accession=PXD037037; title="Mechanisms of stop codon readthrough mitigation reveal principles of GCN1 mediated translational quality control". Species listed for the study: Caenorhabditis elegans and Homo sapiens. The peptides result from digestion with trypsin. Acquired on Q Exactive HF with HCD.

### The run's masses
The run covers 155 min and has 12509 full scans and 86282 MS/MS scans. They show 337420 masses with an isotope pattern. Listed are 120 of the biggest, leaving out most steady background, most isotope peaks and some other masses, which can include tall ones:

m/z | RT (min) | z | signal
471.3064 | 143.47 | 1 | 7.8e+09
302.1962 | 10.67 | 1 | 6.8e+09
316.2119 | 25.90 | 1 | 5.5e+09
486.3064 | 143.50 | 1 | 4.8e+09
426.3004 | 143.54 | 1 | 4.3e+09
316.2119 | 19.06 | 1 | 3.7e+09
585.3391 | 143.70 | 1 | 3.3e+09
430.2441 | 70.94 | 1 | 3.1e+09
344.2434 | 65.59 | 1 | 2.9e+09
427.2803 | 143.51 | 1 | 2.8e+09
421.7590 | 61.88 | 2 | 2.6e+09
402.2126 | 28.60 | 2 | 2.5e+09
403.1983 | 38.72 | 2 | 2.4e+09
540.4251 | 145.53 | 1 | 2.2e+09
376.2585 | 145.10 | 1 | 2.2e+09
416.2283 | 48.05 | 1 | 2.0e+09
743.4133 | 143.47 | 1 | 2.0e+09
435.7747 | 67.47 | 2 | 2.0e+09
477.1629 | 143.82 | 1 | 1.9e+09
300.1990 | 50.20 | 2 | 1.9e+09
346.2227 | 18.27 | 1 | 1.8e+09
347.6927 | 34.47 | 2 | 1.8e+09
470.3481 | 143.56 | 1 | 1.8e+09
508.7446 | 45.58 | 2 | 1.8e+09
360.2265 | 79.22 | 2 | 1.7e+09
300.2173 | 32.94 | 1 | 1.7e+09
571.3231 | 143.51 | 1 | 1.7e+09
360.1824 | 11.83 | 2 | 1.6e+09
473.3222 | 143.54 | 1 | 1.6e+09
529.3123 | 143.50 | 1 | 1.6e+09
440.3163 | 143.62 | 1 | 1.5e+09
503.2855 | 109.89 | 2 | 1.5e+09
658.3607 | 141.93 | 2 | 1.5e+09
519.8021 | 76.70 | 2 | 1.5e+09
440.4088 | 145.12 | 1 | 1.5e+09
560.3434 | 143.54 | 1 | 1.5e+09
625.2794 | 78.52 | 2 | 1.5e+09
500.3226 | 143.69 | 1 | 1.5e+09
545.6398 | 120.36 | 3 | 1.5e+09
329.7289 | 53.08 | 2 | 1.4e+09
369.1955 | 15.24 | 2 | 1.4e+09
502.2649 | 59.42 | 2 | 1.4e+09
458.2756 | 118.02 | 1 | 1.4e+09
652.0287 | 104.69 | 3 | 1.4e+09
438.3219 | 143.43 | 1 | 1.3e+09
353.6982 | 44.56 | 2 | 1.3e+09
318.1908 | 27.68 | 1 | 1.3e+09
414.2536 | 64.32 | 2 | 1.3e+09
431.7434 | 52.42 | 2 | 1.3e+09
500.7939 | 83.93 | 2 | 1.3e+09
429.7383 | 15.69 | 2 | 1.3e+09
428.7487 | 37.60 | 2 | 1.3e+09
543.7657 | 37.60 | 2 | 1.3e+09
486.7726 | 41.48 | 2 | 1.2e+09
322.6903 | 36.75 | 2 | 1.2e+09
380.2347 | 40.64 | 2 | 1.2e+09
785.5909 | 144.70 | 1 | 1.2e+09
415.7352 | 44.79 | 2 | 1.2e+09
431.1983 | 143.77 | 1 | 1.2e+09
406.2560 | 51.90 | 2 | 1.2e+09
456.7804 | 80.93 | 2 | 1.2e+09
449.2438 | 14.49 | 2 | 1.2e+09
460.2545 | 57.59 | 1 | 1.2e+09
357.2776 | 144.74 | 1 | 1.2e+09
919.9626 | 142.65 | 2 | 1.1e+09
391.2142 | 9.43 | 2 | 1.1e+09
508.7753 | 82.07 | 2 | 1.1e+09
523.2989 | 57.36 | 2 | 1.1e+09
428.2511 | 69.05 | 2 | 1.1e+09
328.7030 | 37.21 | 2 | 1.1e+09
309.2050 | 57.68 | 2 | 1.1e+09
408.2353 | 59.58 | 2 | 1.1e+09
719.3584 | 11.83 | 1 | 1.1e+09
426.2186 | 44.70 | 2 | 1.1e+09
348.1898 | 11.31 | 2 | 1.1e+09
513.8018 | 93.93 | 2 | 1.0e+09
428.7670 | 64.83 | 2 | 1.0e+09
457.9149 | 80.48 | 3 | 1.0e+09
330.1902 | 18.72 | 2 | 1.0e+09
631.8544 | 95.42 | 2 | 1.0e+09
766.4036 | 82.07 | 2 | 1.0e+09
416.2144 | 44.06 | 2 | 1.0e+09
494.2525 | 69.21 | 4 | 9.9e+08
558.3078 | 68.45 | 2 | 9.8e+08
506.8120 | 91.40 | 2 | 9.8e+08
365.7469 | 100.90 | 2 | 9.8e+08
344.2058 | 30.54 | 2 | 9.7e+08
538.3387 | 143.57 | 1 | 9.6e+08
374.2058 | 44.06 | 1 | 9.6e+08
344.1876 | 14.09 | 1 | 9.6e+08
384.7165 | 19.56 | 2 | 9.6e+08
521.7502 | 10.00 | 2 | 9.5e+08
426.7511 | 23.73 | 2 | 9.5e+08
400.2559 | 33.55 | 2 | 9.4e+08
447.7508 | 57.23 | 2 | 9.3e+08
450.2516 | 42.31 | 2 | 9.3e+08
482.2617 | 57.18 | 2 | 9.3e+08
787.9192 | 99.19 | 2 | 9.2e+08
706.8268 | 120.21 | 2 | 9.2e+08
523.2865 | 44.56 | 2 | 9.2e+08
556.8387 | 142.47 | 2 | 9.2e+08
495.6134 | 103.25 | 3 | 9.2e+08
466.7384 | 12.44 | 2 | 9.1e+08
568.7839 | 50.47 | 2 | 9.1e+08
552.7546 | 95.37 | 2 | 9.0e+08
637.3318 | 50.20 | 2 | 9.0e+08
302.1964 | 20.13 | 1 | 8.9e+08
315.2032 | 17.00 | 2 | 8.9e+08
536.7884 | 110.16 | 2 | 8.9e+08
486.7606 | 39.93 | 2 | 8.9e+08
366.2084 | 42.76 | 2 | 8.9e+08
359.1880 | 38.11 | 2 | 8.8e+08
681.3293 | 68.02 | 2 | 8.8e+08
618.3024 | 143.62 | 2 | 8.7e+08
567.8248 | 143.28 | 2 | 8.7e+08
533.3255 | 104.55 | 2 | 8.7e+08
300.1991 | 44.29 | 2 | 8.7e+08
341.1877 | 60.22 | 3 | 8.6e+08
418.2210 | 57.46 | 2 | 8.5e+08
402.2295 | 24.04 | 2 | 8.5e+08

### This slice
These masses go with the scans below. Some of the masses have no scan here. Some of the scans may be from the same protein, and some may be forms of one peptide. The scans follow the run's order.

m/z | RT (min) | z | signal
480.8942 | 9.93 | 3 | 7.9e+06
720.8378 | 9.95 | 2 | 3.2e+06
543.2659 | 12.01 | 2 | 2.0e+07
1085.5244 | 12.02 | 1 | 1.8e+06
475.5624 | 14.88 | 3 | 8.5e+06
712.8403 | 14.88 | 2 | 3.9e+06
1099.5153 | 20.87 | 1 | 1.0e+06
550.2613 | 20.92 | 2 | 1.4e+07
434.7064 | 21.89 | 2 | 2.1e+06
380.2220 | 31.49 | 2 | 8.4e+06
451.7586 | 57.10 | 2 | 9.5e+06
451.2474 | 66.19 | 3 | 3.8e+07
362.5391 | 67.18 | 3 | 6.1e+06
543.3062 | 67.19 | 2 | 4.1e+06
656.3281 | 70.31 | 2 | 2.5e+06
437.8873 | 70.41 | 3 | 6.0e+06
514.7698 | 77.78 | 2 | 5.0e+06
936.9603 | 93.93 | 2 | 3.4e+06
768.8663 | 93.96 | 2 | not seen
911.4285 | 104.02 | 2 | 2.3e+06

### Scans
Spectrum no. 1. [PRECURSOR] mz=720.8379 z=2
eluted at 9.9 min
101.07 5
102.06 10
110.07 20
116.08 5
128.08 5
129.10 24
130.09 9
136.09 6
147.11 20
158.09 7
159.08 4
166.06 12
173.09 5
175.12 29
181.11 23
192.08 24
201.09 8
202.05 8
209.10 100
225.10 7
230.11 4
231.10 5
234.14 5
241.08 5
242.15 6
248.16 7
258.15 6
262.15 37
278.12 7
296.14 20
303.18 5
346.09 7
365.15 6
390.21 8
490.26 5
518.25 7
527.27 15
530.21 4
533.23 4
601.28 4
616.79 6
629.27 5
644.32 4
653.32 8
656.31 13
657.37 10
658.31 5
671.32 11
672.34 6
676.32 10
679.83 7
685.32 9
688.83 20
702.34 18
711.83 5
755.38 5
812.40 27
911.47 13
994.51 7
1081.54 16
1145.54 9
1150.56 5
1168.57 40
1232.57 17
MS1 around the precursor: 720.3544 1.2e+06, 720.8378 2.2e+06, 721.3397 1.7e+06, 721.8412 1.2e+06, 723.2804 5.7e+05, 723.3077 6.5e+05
Ions assigned:
175.12  y1+ +R
303.18  y2+ +Q
390.21  y3+ +S
527.27  y4+ +H
656.31  y5+ +E
755.38  y6+ +V
812.40  y7+ +G
911.47  y8+ +V
1145.54  y10+ +SM[+15.9949]
1232.57  y11+ +S
616.79  y11++
685.32  y12++ +H
209.10  b2+ +AH
296.14  b3+ +S
530.21  b5+ +SM[+15.9949]
629.27  b6+ +V
158.09  y1-NH3+
994.51  y9-CH4SO+
1081.54  y10-CH4SO+
1168.57  y11-CH4SO+
653.32  y12-CH4SO++
278.12  b3-H2O+
365.15  b4-H2O+
181.11  a2+
688.83  p-CH4SO++
711.83  p-H2O++
225.10  internal HS
101.07  imm(Q)
102.06  imm(E)
110.07  imm(H)
Suggested sequence: AHSSM[+15.9949]VGVEHSQR
Estimated probability: 99%

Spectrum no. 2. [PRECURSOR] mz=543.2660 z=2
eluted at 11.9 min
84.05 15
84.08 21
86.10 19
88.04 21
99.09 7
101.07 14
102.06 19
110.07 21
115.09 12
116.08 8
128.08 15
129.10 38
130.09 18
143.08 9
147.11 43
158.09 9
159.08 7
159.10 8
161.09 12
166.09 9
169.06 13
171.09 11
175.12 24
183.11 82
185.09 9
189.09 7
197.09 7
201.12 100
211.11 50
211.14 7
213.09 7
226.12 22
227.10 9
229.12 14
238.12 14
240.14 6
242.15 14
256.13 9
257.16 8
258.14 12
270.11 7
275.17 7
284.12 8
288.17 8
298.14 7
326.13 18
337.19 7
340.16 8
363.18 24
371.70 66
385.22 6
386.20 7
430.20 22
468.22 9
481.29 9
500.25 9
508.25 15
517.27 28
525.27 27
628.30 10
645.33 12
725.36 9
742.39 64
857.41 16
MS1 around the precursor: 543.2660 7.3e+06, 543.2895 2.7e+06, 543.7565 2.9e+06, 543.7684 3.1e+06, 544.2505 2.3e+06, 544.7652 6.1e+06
Ions assigned:
147.11  y1+ +K
275.17  y2+ +Q
517.27  y4+ +NQ
645.33  y5+ +Q
742.39  y6+ +P
371.70  y6++
857.41  y7+ +D
229.12  b2+ +EV
129.10  y1-H2O+
130.09  y1-NH3+
257.16  y2-H2O+
258.14  y2-NH3+
385.22  y3-H2O+
386.20  y3-NH3+
500.25  y4-NH3+
628.30  y5-NH3+
725.36  y6-NH3+
363.18  y6-NH3++
211.11  b2-H2O+
326.13  b3-H2O+
102.06  a1+
201.12  a2+
185.09  internal DP-CO
213.09  internal DP
226.12  internal PQ
468.22  internal PQNQ
84.05  imm(E-H2O)
84.08  imm(K-NH3)
88.04  imm(D)
101.07  imm(Q)
Suggested sequence: EVDPQNQQK
Estimated probability: 99%

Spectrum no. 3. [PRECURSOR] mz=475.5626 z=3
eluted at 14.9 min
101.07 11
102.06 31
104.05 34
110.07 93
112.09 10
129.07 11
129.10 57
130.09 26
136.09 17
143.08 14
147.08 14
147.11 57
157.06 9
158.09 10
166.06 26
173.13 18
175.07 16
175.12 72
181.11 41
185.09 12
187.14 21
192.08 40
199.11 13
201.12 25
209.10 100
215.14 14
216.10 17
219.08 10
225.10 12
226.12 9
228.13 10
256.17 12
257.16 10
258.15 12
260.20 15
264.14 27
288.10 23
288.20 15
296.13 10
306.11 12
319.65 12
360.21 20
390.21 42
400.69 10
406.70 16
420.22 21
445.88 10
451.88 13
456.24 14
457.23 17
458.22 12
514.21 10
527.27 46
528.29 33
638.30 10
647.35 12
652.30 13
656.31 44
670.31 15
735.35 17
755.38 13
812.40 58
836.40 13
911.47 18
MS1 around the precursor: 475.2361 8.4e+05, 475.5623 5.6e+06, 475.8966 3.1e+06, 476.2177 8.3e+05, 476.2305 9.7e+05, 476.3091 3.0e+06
Compared with scan 1, the neutral mass is about 16.00 Da lighter. The peaks in common include scan 1's b3+, y1+, y3+, y4+, y5+, y6+, y7+ and y8+. Shifted by that mass: that scan's b5+ to 514.21.
Ions assigned:
175.12  y1+ +R
390.21  y3+ +SQ
527.27  y4+ +H
264.14  y4++
656.31  y5+ +E
755.38  y6+ +V
812.40  y7+ +G
406.70  y7++
911.47  y8+ +V
456.24  y8++
451.88  y12+++
209.10  b2+ +AH
296.13  b3+ +S
514.21  b5+ +SM
158.09  y1-NH3+
638.30  y5-H2O+
319.65  y5-H2O++
181.11  a2+
147.08  internal SS-CO
157.06  internal SS-H2O
175.07  internal SS
216.10  internal SQ
219.08  internal SM
225.10  internal HS
256.17  internal VGV
288.10  internal SSM-H2O
306.11  internal SSM
101.07  imm(Q)
102.06  imm(E)
104.05  imm(M)
110.07  imm(H)
112.09  imm(R-NH3)
Suggested sequence: AHSSMVGVEHSQR
Estimated probability: 99%

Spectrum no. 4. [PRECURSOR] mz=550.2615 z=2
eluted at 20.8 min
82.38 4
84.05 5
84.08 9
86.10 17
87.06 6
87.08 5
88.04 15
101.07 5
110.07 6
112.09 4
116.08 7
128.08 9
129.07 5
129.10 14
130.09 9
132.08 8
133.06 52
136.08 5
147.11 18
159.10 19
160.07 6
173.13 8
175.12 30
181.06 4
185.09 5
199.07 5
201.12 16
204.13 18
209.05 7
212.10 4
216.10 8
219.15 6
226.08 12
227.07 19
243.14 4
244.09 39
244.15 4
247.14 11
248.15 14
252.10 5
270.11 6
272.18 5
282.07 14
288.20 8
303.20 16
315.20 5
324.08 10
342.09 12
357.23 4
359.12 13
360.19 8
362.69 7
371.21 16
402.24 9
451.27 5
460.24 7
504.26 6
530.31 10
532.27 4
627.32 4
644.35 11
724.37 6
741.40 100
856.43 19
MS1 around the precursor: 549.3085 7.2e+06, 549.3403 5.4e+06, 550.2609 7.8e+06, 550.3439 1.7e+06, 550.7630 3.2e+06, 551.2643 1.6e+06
Ions assigned:
175.12  y1+ +R
288.20  y2+ +L
402.24  y3+ +N
530.31  y4+ +Q
644.35  y5+ +N
741.40  y6+ +P
371.21  y6++
856.43  y7+ +D
244.09  b2+ +DQ
359.12  b3+ +D
627.32  y5-NH3+
724.37  y6-NH3+
362.69  y6-NH3++
226.08  b2-H2O+
227.07  b2-NH3+
342.09  b3-NH3+
88.04  a1+
216.10  a2+
212.10  internal PN
84.05  imm(Q-NH3)
86.10  imm(L/I)
87.06  imm(N)
101.07  imm(Q)
112.09  imm(R-NH3)
Suggested sequence: DQDPNQNLR
Estimated probability: 99%

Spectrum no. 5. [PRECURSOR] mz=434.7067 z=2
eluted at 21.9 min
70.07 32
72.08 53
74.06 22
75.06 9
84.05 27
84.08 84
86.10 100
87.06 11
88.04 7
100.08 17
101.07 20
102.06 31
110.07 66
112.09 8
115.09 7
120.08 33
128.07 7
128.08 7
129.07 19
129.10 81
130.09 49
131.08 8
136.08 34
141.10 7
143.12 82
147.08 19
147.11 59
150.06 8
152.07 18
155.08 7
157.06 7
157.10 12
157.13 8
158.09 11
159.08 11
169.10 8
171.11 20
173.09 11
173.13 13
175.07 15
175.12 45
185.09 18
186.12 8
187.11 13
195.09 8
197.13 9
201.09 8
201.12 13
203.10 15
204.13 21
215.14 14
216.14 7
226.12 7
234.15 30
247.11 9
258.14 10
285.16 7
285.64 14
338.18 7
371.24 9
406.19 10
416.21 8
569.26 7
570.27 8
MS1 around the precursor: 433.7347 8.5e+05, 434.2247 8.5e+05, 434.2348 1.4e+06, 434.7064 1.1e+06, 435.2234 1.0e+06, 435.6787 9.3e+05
Ions assigned:
147.11  y1+ +K
234.15  y2+ +S
406.19  y4+ +GD
569.26  y5+ +Y
171.11  b2+ +GI
129.10  y1-H2O+
130.09  y1-NH3+
216.14  y2-H2O+
195.09  y4-NH3++
143.12  a2+
84.05  imm(E-H2O)
84.08  imm(K-NH3)
86.10  imm(L/I)
88.04  imm(D)
102.06  imm(E)
136.08  imm(Y)
Suggested sequence: GIEYGDSK
Estimated probability: 80%

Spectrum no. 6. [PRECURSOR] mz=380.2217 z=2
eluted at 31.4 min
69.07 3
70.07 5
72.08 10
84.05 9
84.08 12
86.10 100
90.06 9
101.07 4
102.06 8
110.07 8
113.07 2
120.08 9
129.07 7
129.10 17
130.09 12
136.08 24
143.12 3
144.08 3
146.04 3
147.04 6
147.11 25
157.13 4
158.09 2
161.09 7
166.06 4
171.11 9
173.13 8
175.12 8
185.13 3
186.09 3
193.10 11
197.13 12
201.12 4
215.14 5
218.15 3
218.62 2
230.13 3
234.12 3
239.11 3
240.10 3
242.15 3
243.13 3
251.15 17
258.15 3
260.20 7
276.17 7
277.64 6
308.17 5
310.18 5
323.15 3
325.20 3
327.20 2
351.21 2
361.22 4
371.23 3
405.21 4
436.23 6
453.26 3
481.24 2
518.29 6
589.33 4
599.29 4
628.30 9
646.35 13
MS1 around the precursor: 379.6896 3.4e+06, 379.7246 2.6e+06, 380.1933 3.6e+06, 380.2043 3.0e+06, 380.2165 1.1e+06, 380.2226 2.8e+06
Ions assigned:
175.12  y1+ +R
276.17  y2+ +T
405.21  y3+ +E
518.29  y4+ +I
589.33  y5+ +A
646.35  y6+ +G
171.11  b2+ +LG
242.15  b3+ +A
158.09  y1-NH3+
143.12  a2+
84.05  imm(E-H2O)
86.10  imm(L/I)
102.06  imm(E)
Suggested sequence: LGAIETR
Estimated probability: 50%
Alternatives: LGALETR, 50%

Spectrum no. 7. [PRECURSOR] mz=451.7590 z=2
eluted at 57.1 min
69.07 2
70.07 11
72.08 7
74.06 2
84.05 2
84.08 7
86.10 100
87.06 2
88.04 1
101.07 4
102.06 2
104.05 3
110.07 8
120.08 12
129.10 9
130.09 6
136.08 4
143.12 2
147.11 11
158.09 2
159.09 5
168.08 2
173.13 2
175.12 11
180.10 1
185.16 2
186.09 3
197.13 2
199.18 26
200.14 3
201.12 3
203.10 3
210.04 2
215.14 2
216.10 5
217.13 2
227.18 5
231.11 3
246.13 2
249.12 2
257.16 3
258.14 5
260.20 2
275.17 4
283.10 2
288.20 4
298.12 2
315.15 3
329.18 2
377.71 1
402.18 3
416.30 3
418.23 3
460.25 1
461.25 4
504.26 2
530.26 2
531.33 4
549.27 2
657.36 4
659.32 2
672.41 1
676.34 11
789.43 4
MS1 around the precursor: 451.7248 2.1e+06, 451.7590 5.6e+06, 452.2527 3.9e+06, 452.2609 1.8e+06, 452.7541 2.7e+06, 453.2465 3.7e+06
Ions assigned:
147.11  y1+ +K
275.17  y2+ +Q
461.25  y3+ +W
676.34  y5+ +TN
789.43  y6+ +L
227.18  b2+ +IL
129.10  y1-H2O+
130.09  y1-NH3+
257.16  y2-H2O+
258.14  y2-NH3+
199.18  a2+
197.13  internal LT-H2O
215.14  internal LT
216.10  internal TN
315.15  internal WQ
329.18  internal LTN
402.18  internal TNW
74.06  imm(T)
84.05  imm(Q-NH3)
84.08  imm(K-NH3)
86.10  imm(L/I)
87.06  imm(N)
101.07  imm(Q)
159.09  imm(W)
Suggested sequence: ILTNWQK
Estimated probability: 95%

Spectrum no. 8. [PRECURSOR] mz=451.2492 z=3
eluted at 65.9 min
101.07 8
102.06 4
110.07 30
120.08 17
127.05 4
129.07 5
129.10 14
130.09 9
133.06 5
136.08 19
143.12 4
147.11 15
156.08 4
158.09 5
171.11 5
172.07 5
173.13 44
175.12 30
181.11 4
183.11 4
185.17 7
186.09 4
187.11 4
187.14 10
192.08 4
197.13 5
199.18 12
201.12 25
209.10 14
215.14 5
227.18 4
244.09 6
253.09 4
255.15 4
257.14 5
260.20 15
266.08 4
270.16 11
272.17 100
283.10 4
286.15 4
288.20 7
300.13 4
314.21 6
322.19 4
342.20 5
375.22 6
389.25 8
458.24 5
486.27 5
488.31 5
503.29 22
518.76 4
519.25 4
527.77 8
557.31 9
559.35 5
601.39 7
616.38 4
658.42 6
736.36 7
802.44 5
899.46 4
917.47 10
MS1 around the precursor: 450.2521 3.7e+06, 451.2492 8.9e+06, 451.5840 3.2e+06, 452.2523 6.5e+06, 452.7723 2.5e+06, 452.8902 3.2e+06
Ions assigned:
175.12  y1+ +R
288.20  y2+ +L
389.25  y3+ +T
503.29  y4+ +N
616.38  y5+ +I
802.44  y7+ +GE
917.47  y8+ +N[+0.9840]
527.77  y9++ +H
227.18  b2+ +IL
736.36  b7+
158.09  y1-NH3+
486.27  y4-NH3+
899.46  y8-H2O+
518.76  y9-H2O++
519.25  y9-NH3++
199.18  a2+
322.19  internal LAH
102.06  imm(E)
110.07  imm(H)
Suggested sequence: ILAHN[+0.9840]GEINTLR
Estimated probability: 99%

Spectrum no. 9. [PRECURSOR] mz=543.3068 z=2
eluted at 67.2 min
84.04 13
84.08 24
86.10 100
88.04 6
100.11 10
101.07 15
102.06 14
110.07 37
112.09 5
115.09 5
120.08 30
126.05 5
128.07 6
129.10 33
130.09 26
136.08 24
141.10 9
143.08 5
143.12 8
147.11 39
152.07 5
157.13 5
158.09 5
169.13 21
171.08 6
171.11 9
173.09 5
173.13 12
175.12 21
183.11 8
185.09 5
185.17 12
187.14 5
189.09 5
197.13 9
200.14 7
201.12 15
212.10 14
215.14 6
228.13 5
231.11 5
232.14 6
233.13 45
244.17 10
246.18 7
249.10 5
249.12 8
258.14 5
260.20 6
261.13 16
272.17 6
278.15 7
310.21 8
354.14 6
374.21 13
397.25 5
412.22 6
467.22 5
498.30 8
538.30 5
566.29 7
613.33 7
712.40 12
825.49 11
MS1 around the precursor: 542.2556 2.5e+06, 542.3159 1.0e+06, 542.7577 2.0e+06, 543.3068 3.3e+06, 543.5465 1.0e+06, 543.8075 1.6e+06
Ions assigned:
147.11  y1+ +K
260.20  y2+ +L
397.25  y3+ +H
498.30  y4+ +T
613.33  y5+ +D
712.40  y6+ +V
825.49  y7+ +L
261.13  b2+ +M[+15.9949]L
374.21  b3+ +L
129.10  y1-H2O+
130.09  y1-NH3+
197.13  b2-CH4SO+
310.21  b3-CH4SO+
233.13  a2+
354.14  internal DTH
467.22  internal DTHL
84.08  imm(K-NH3)
86.10  imm(L/I)
88.04  imm(D)
110.07  imm(H)
Suggested sequence: M[+15.9949]LLVDTHLK
Estimated probability: 99%

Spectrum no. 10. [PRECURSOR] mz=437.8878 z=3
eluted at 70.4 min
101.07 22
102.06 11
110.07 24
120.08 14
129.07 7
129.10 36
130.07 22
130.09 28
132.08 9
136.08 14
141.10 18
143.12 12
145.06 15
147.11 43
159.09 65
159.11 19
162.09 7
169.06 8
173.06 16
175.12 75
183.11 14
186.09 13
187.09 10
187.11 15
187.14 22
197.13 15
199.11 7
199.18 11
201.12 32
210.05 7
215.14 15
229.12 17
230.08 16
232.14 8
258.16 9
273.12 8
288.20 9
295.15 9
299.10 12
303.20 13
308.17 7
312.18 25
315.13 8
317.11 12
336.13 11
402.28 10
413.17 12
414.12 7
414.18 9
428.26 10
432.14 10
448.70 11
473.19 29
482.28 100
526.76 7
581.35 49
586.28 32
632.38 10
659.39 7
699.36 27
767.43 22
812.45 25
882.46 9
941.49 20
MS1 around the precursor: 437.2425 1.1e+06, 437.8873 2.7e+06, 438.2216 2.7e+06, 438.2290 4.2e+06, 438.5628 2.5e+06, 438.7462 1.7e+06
Ions assigned:
175.12  y1+ +R
312.18  y2+ +H
482.28  y4+ +GI
581.35  y5+ +V
767.43  y6+ +W
882.46  y7+ +D
229.12  b2+ +ID
295.15  y2-NH3+
201.12  a2+
230.08  internal DGG
308.17  internal GIH
317.11  internal DGGS
110.07  imm(H)
159.09  imm(W)
Suggested sequence: IDGGSDWVGIHR
Estimated probability: 99%

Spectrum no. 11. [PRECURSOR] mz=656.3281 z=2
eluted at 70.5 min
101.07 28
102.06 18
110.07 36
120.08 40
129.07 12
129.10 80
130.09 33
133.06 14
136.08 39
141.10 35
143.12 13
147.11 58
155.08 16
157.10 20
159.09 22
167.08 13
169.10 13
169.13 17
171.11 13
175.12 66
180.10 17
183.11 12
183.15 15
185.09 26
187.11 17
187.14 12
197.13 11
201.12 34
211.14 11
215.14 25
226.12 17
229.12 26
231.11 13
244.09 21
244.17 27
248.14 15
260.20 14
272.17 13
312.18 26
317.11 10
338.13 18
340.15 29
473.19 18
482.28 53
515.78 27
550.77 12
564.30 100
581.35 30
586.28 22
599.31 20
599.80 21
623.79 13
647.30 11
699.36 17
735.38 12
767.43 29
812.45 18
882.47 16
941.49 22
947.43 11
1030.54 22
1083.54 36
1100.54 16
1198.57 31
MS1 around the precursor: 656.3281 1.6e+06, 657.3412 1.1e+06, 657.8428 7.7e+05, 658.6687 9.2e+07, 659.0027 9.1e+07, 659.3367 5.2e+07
Same neutral mass as scan 10, in a different charge state and at about the same time. Recurring here: that scan's b2+, y1+, y2+, y4+, y5+, y6+ and y7+.
Ions assigned:
175.12  y1+ +R
312.18  y2+ +H
482.28  y4+ +GI
581.35  y5+ +V
767.43  y6+ +W
882.47  y7+ +D
1083.54  y10+ +GGS
1198.57  y11+ +D
229.12  b2+ +ID
201.12  a2+
317.11  internal DGGS
110.07  imm(H)
159.09  imm(W)
Suggested sequence: IDGGSDWVGIHR
Estimated probability: 99%

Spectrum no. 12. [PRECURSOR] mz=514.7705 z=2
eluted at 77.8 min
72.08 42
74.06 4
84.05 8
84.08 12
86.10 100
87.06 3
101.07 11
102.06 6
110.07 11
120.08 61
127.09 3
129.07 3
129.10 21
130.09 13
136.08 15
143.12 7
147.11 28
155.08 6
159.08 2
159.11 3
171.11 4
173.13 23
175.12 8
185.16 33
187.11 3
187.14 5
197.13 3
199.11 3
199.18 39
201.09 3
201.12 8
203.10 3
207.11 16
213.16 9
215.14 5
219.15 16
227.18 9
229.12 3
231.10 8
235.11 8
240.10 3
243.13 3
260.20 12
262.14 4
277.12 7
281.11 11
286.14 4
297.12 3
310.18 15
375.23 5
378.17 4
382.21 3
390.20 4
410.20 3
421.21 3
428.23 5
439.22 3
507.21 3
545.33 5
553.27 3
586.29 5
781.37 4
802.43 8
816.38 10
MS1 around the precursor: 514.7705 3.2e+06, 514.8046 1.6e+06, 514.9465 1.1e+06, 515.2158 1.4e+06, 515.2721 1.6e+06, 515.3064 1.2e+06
Ions assigned:
147.11  y1+ +K
310.18  y2+ +Y
439.22  y3+ +E
586.29  y4+ +F
816.38  y6+ +TE
213.16  b2+ +VL
129.10  y1-H2O+
130.09  y1-NH3+
421.21  y3-H2O+
185.16  a2+
187.14  internal LT-CO
197.13  internal LT-H2O
203.10  internal TE-CO
215.14  internal LT
231.10  internal TE
277.12  internal EF
378.17  internal TEF
507.21  internal TEFE
72.08  imm(V)
74.06  imm(T)
84.05  imm(E-H2O)
84.08  imm(K-NH3)
86.10  imm(L/I)
102.06  imm(E)
120.08  imm(F)
136.08  imm(Y)
Suggested sequence: VLTEFEYK
Estimated probability: 99%

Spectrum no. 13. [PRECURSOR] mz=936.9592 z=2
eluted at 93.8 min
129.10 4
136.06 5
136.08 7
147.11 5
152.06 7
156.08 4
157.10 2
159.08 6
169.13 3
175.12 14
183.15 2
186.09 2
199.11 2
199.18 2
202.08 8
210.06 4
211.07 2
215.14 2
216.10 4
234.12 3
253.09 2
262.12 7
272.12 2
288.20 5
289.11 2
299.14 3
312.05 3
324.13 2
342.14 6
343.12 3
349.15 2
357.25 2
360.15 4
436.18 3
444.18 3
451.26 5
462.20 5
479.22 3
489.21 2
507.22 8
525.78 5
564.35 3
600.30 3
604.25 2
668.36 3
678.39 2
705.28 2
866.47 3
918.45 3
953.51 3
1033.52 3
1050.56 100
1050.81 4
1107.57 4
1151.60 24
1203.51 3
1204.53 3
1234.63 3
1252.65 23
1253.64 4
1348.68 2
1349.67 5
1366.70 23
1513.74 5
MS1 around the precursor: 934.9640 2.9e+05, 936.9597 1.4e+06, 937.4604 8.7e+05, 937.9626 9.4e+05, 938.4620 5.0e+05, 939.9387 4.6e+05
Ions assigned:
175.12  y1+ +R
288.20  y2+ +I
451.26  y3+ +Y
564.35  y4+ +L
678.39  y5+ +N
866.47  y7+ +ST
953.51  y8+ +S
1050.56  y9+ +P
525.78  y9++
1151.60  y10+ +T
1252.65  y11+ +T
1366.70  y12+ +N
159.08  b2+ +AS
360.15  b4+ +SN
507.22  b5+ +F
1033.52  y9-NH3+
1234.63  y11-H2O+
1348.68  y12-H2O+
1349.67  y12-NH3+
342.14  b4-H2O+
343.12  b4-NH3+
489.21  b5-H2O+
705.28  b7-NH3+
479.22  a5+
199.11  internal TP
202.08  internal SN
216.10  internal NT
234.12  internal NF-CO
262.12  internal NF
272.12  internal PSS
289.11  internal SSN
349.15  internal SNF
600.30  internal PSSTNL
136.08  imm(Y)
Suggested sequence: ASSNFNTTPSSTNLYIR
Estimated probability: 99%

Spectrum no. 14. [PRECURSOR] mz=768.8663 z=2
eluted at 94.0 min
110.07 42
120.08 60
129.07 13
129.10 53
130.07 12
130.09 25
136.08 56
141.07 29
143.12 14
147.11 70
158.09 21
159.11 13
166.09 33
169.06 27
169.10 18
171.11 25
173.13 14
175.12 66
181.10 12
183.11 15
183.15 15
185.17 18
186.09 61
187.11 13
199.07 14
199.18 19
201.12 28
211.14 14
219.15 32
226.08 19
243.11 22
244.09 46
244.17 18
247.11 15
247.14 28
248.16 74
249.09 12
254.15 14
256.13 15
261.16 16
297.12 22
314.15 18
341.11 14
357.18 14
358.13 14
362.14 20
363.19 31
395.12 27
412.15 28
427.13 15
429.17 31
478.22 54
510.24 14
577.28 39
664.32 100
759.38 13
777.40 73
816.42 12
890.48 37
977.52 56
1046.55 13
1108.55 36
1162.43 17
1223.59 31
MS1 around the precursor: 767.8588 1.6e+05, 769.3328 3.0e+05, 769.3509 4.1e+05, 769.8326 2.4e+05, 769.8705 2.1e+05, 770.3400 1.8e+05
Ions assigned:
147.11  y1+ +K
248.16  y2+ +T
363.19  y3+ +D
478.22  y4+ +D
577.28  y5+ +V
664.32  y6+ +S
777.40  y7+ +L
890.48  y8+ +L
977.52  y9+ +S
1108.55  y10+ +M
1223.59  y11+ +D
186.09  b2+ +AN
314.15  b3+ +Q
429.17  b4+ +D
129.10  y1-H2O+
130.09  y1-NH3+
169.06  b2-NH3+
297.12  b3-NH3+
412.15  b4-NH3+
158.09  a2+
159.11  internal SV-CO
169.10  internal SV-H2O
173.13  internal SL-CO
183.11  internal SL-H2O
187.11  internal SV
201.12  internal SL
243.11  internal NQ
244.09  internal QD
358.13  internal NQD
Suggested sequence: ANQDMSLLSVDDTK
Estimated probability: 99%

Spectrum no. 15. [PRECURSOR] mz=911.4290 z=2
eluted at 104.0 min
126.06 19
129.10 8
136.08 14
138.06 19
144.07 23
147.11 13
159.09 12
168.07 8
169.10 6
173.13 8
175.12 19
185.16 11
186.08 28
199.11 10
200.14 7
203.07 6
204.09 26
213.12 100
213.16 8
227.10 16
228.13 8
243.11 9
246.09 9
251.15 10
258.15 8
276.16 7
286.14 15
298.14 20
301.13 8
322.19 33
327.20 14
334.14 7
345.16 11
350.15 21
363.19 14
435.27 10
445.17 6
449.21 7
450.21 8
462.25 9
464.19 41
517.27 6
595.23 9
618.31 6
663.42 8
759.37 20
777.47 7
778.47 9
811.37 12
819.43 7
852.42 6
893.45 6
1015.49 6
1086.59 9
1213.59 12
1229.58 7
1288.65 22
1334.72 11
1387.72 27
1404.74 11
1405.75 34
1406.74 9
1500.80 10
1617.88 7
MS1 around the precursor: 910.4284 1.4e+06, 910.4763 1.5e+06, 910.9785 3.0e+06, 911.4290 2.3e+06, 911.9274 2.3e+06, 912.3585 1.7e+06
Ions assigned:
147.11  y1+ +K
276.16  y2+ +E
759.37  y6+
811.37  y14++
129.10  y1-H2O+
258.15  y2-H2O+
173.13  a2+
159.09  imm(W)
Suggested sequence: SLPEAAM[+15.9949]TM[+15.9949]VPEAWEK
Estimated probability: 90%

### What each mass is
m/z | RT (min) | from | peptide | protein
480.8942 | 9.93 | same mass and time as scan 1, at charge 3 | AHSSM[+15.9949]VGVEHSQR | pgk-1
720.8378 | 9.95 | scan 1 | AHSSM[+15.9949]VGVEHSQR | pgk-1
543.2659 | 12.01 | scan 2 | EVDPQNQQK | ain-1
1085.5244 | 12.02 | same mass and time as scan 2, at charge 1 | EVDPQNQQK | ain-1
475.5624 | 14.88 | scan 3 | AHSSMVGVEHSQR | pgk-1
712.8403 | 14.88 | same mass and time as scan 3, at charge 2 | AHSSMVGVEHSQR | pgk-1
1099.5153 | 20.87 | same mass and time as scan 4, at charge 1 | DQDPNQNLR | glutamate synthase (NADH) (K8F7V7)
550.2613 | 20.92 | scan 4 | DQDPNQNLR | glutamate synthase (NADH) (K8F7V7)
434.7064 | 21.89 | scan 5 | GIEYGDSK (uncertain) | glutamate synthase (NADH) (K8F7V7), if the peptide is right
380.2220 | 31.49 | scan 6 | LGAIETR (I or L uncertain) | glutamate synthase (NADH) (K8F7V7)
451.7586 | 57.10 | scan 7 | ILTNWQK | glutamate synthase (NADH) (K8F7V7)
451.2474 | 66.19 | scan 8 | ILAHN[+0.9840]GEINTLR | glutamate synthase (NADH) (K8F7V7)
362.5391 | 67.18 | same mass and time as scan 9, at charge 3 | M[+15.9949]LLVDTHLK | glutamate synthase (NADH) (K8F7V7)
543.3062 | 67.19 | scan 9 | M[+15.9949]LLVDTHLK | glutamate synthase (NADH) (K8F7V7)
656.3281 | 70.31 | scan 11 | IDGGSDWVGIHR | sqv-6
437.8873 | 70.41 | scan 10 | IDGGSDWVGIHR | sqv-6
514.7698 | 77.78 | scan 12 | VLTEFEYK | sqv-6
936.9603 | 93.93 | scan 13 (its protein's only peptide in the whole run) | ASSNFNTTPSSTNLYIR | sup-26 (rests on one peptide)
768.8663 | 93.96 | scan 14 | ANQDMSLLSVDDTK | glutamate synthase (NADH) (K8F7V7)
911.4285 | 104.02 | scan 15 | SLPEAAM[+15.9949]TM[+15.9949]VPEAWEK | glutamate synthase (NADH) (K8F7V7)

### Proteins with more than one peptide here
- Scans 4, 6, 7, 8, 9, 14 and 15: 7 peptides of glutamate synthase (NADH) (CELE_W07E11.1, K8F7V7). These scans cover residues 252-263, 316-331, 416-424, 965-973, 1280-1286, 1517-1523 and 1556-1569 of its 2185 residues. Scan 5 may belong here too.
- Scans 10, 11 and 12: 2 peptides of Xylosyltransferase sqv-6 (sqv-6, Q965Q8). These scans cover residues 124-131 and 393-404 of its 806 residues.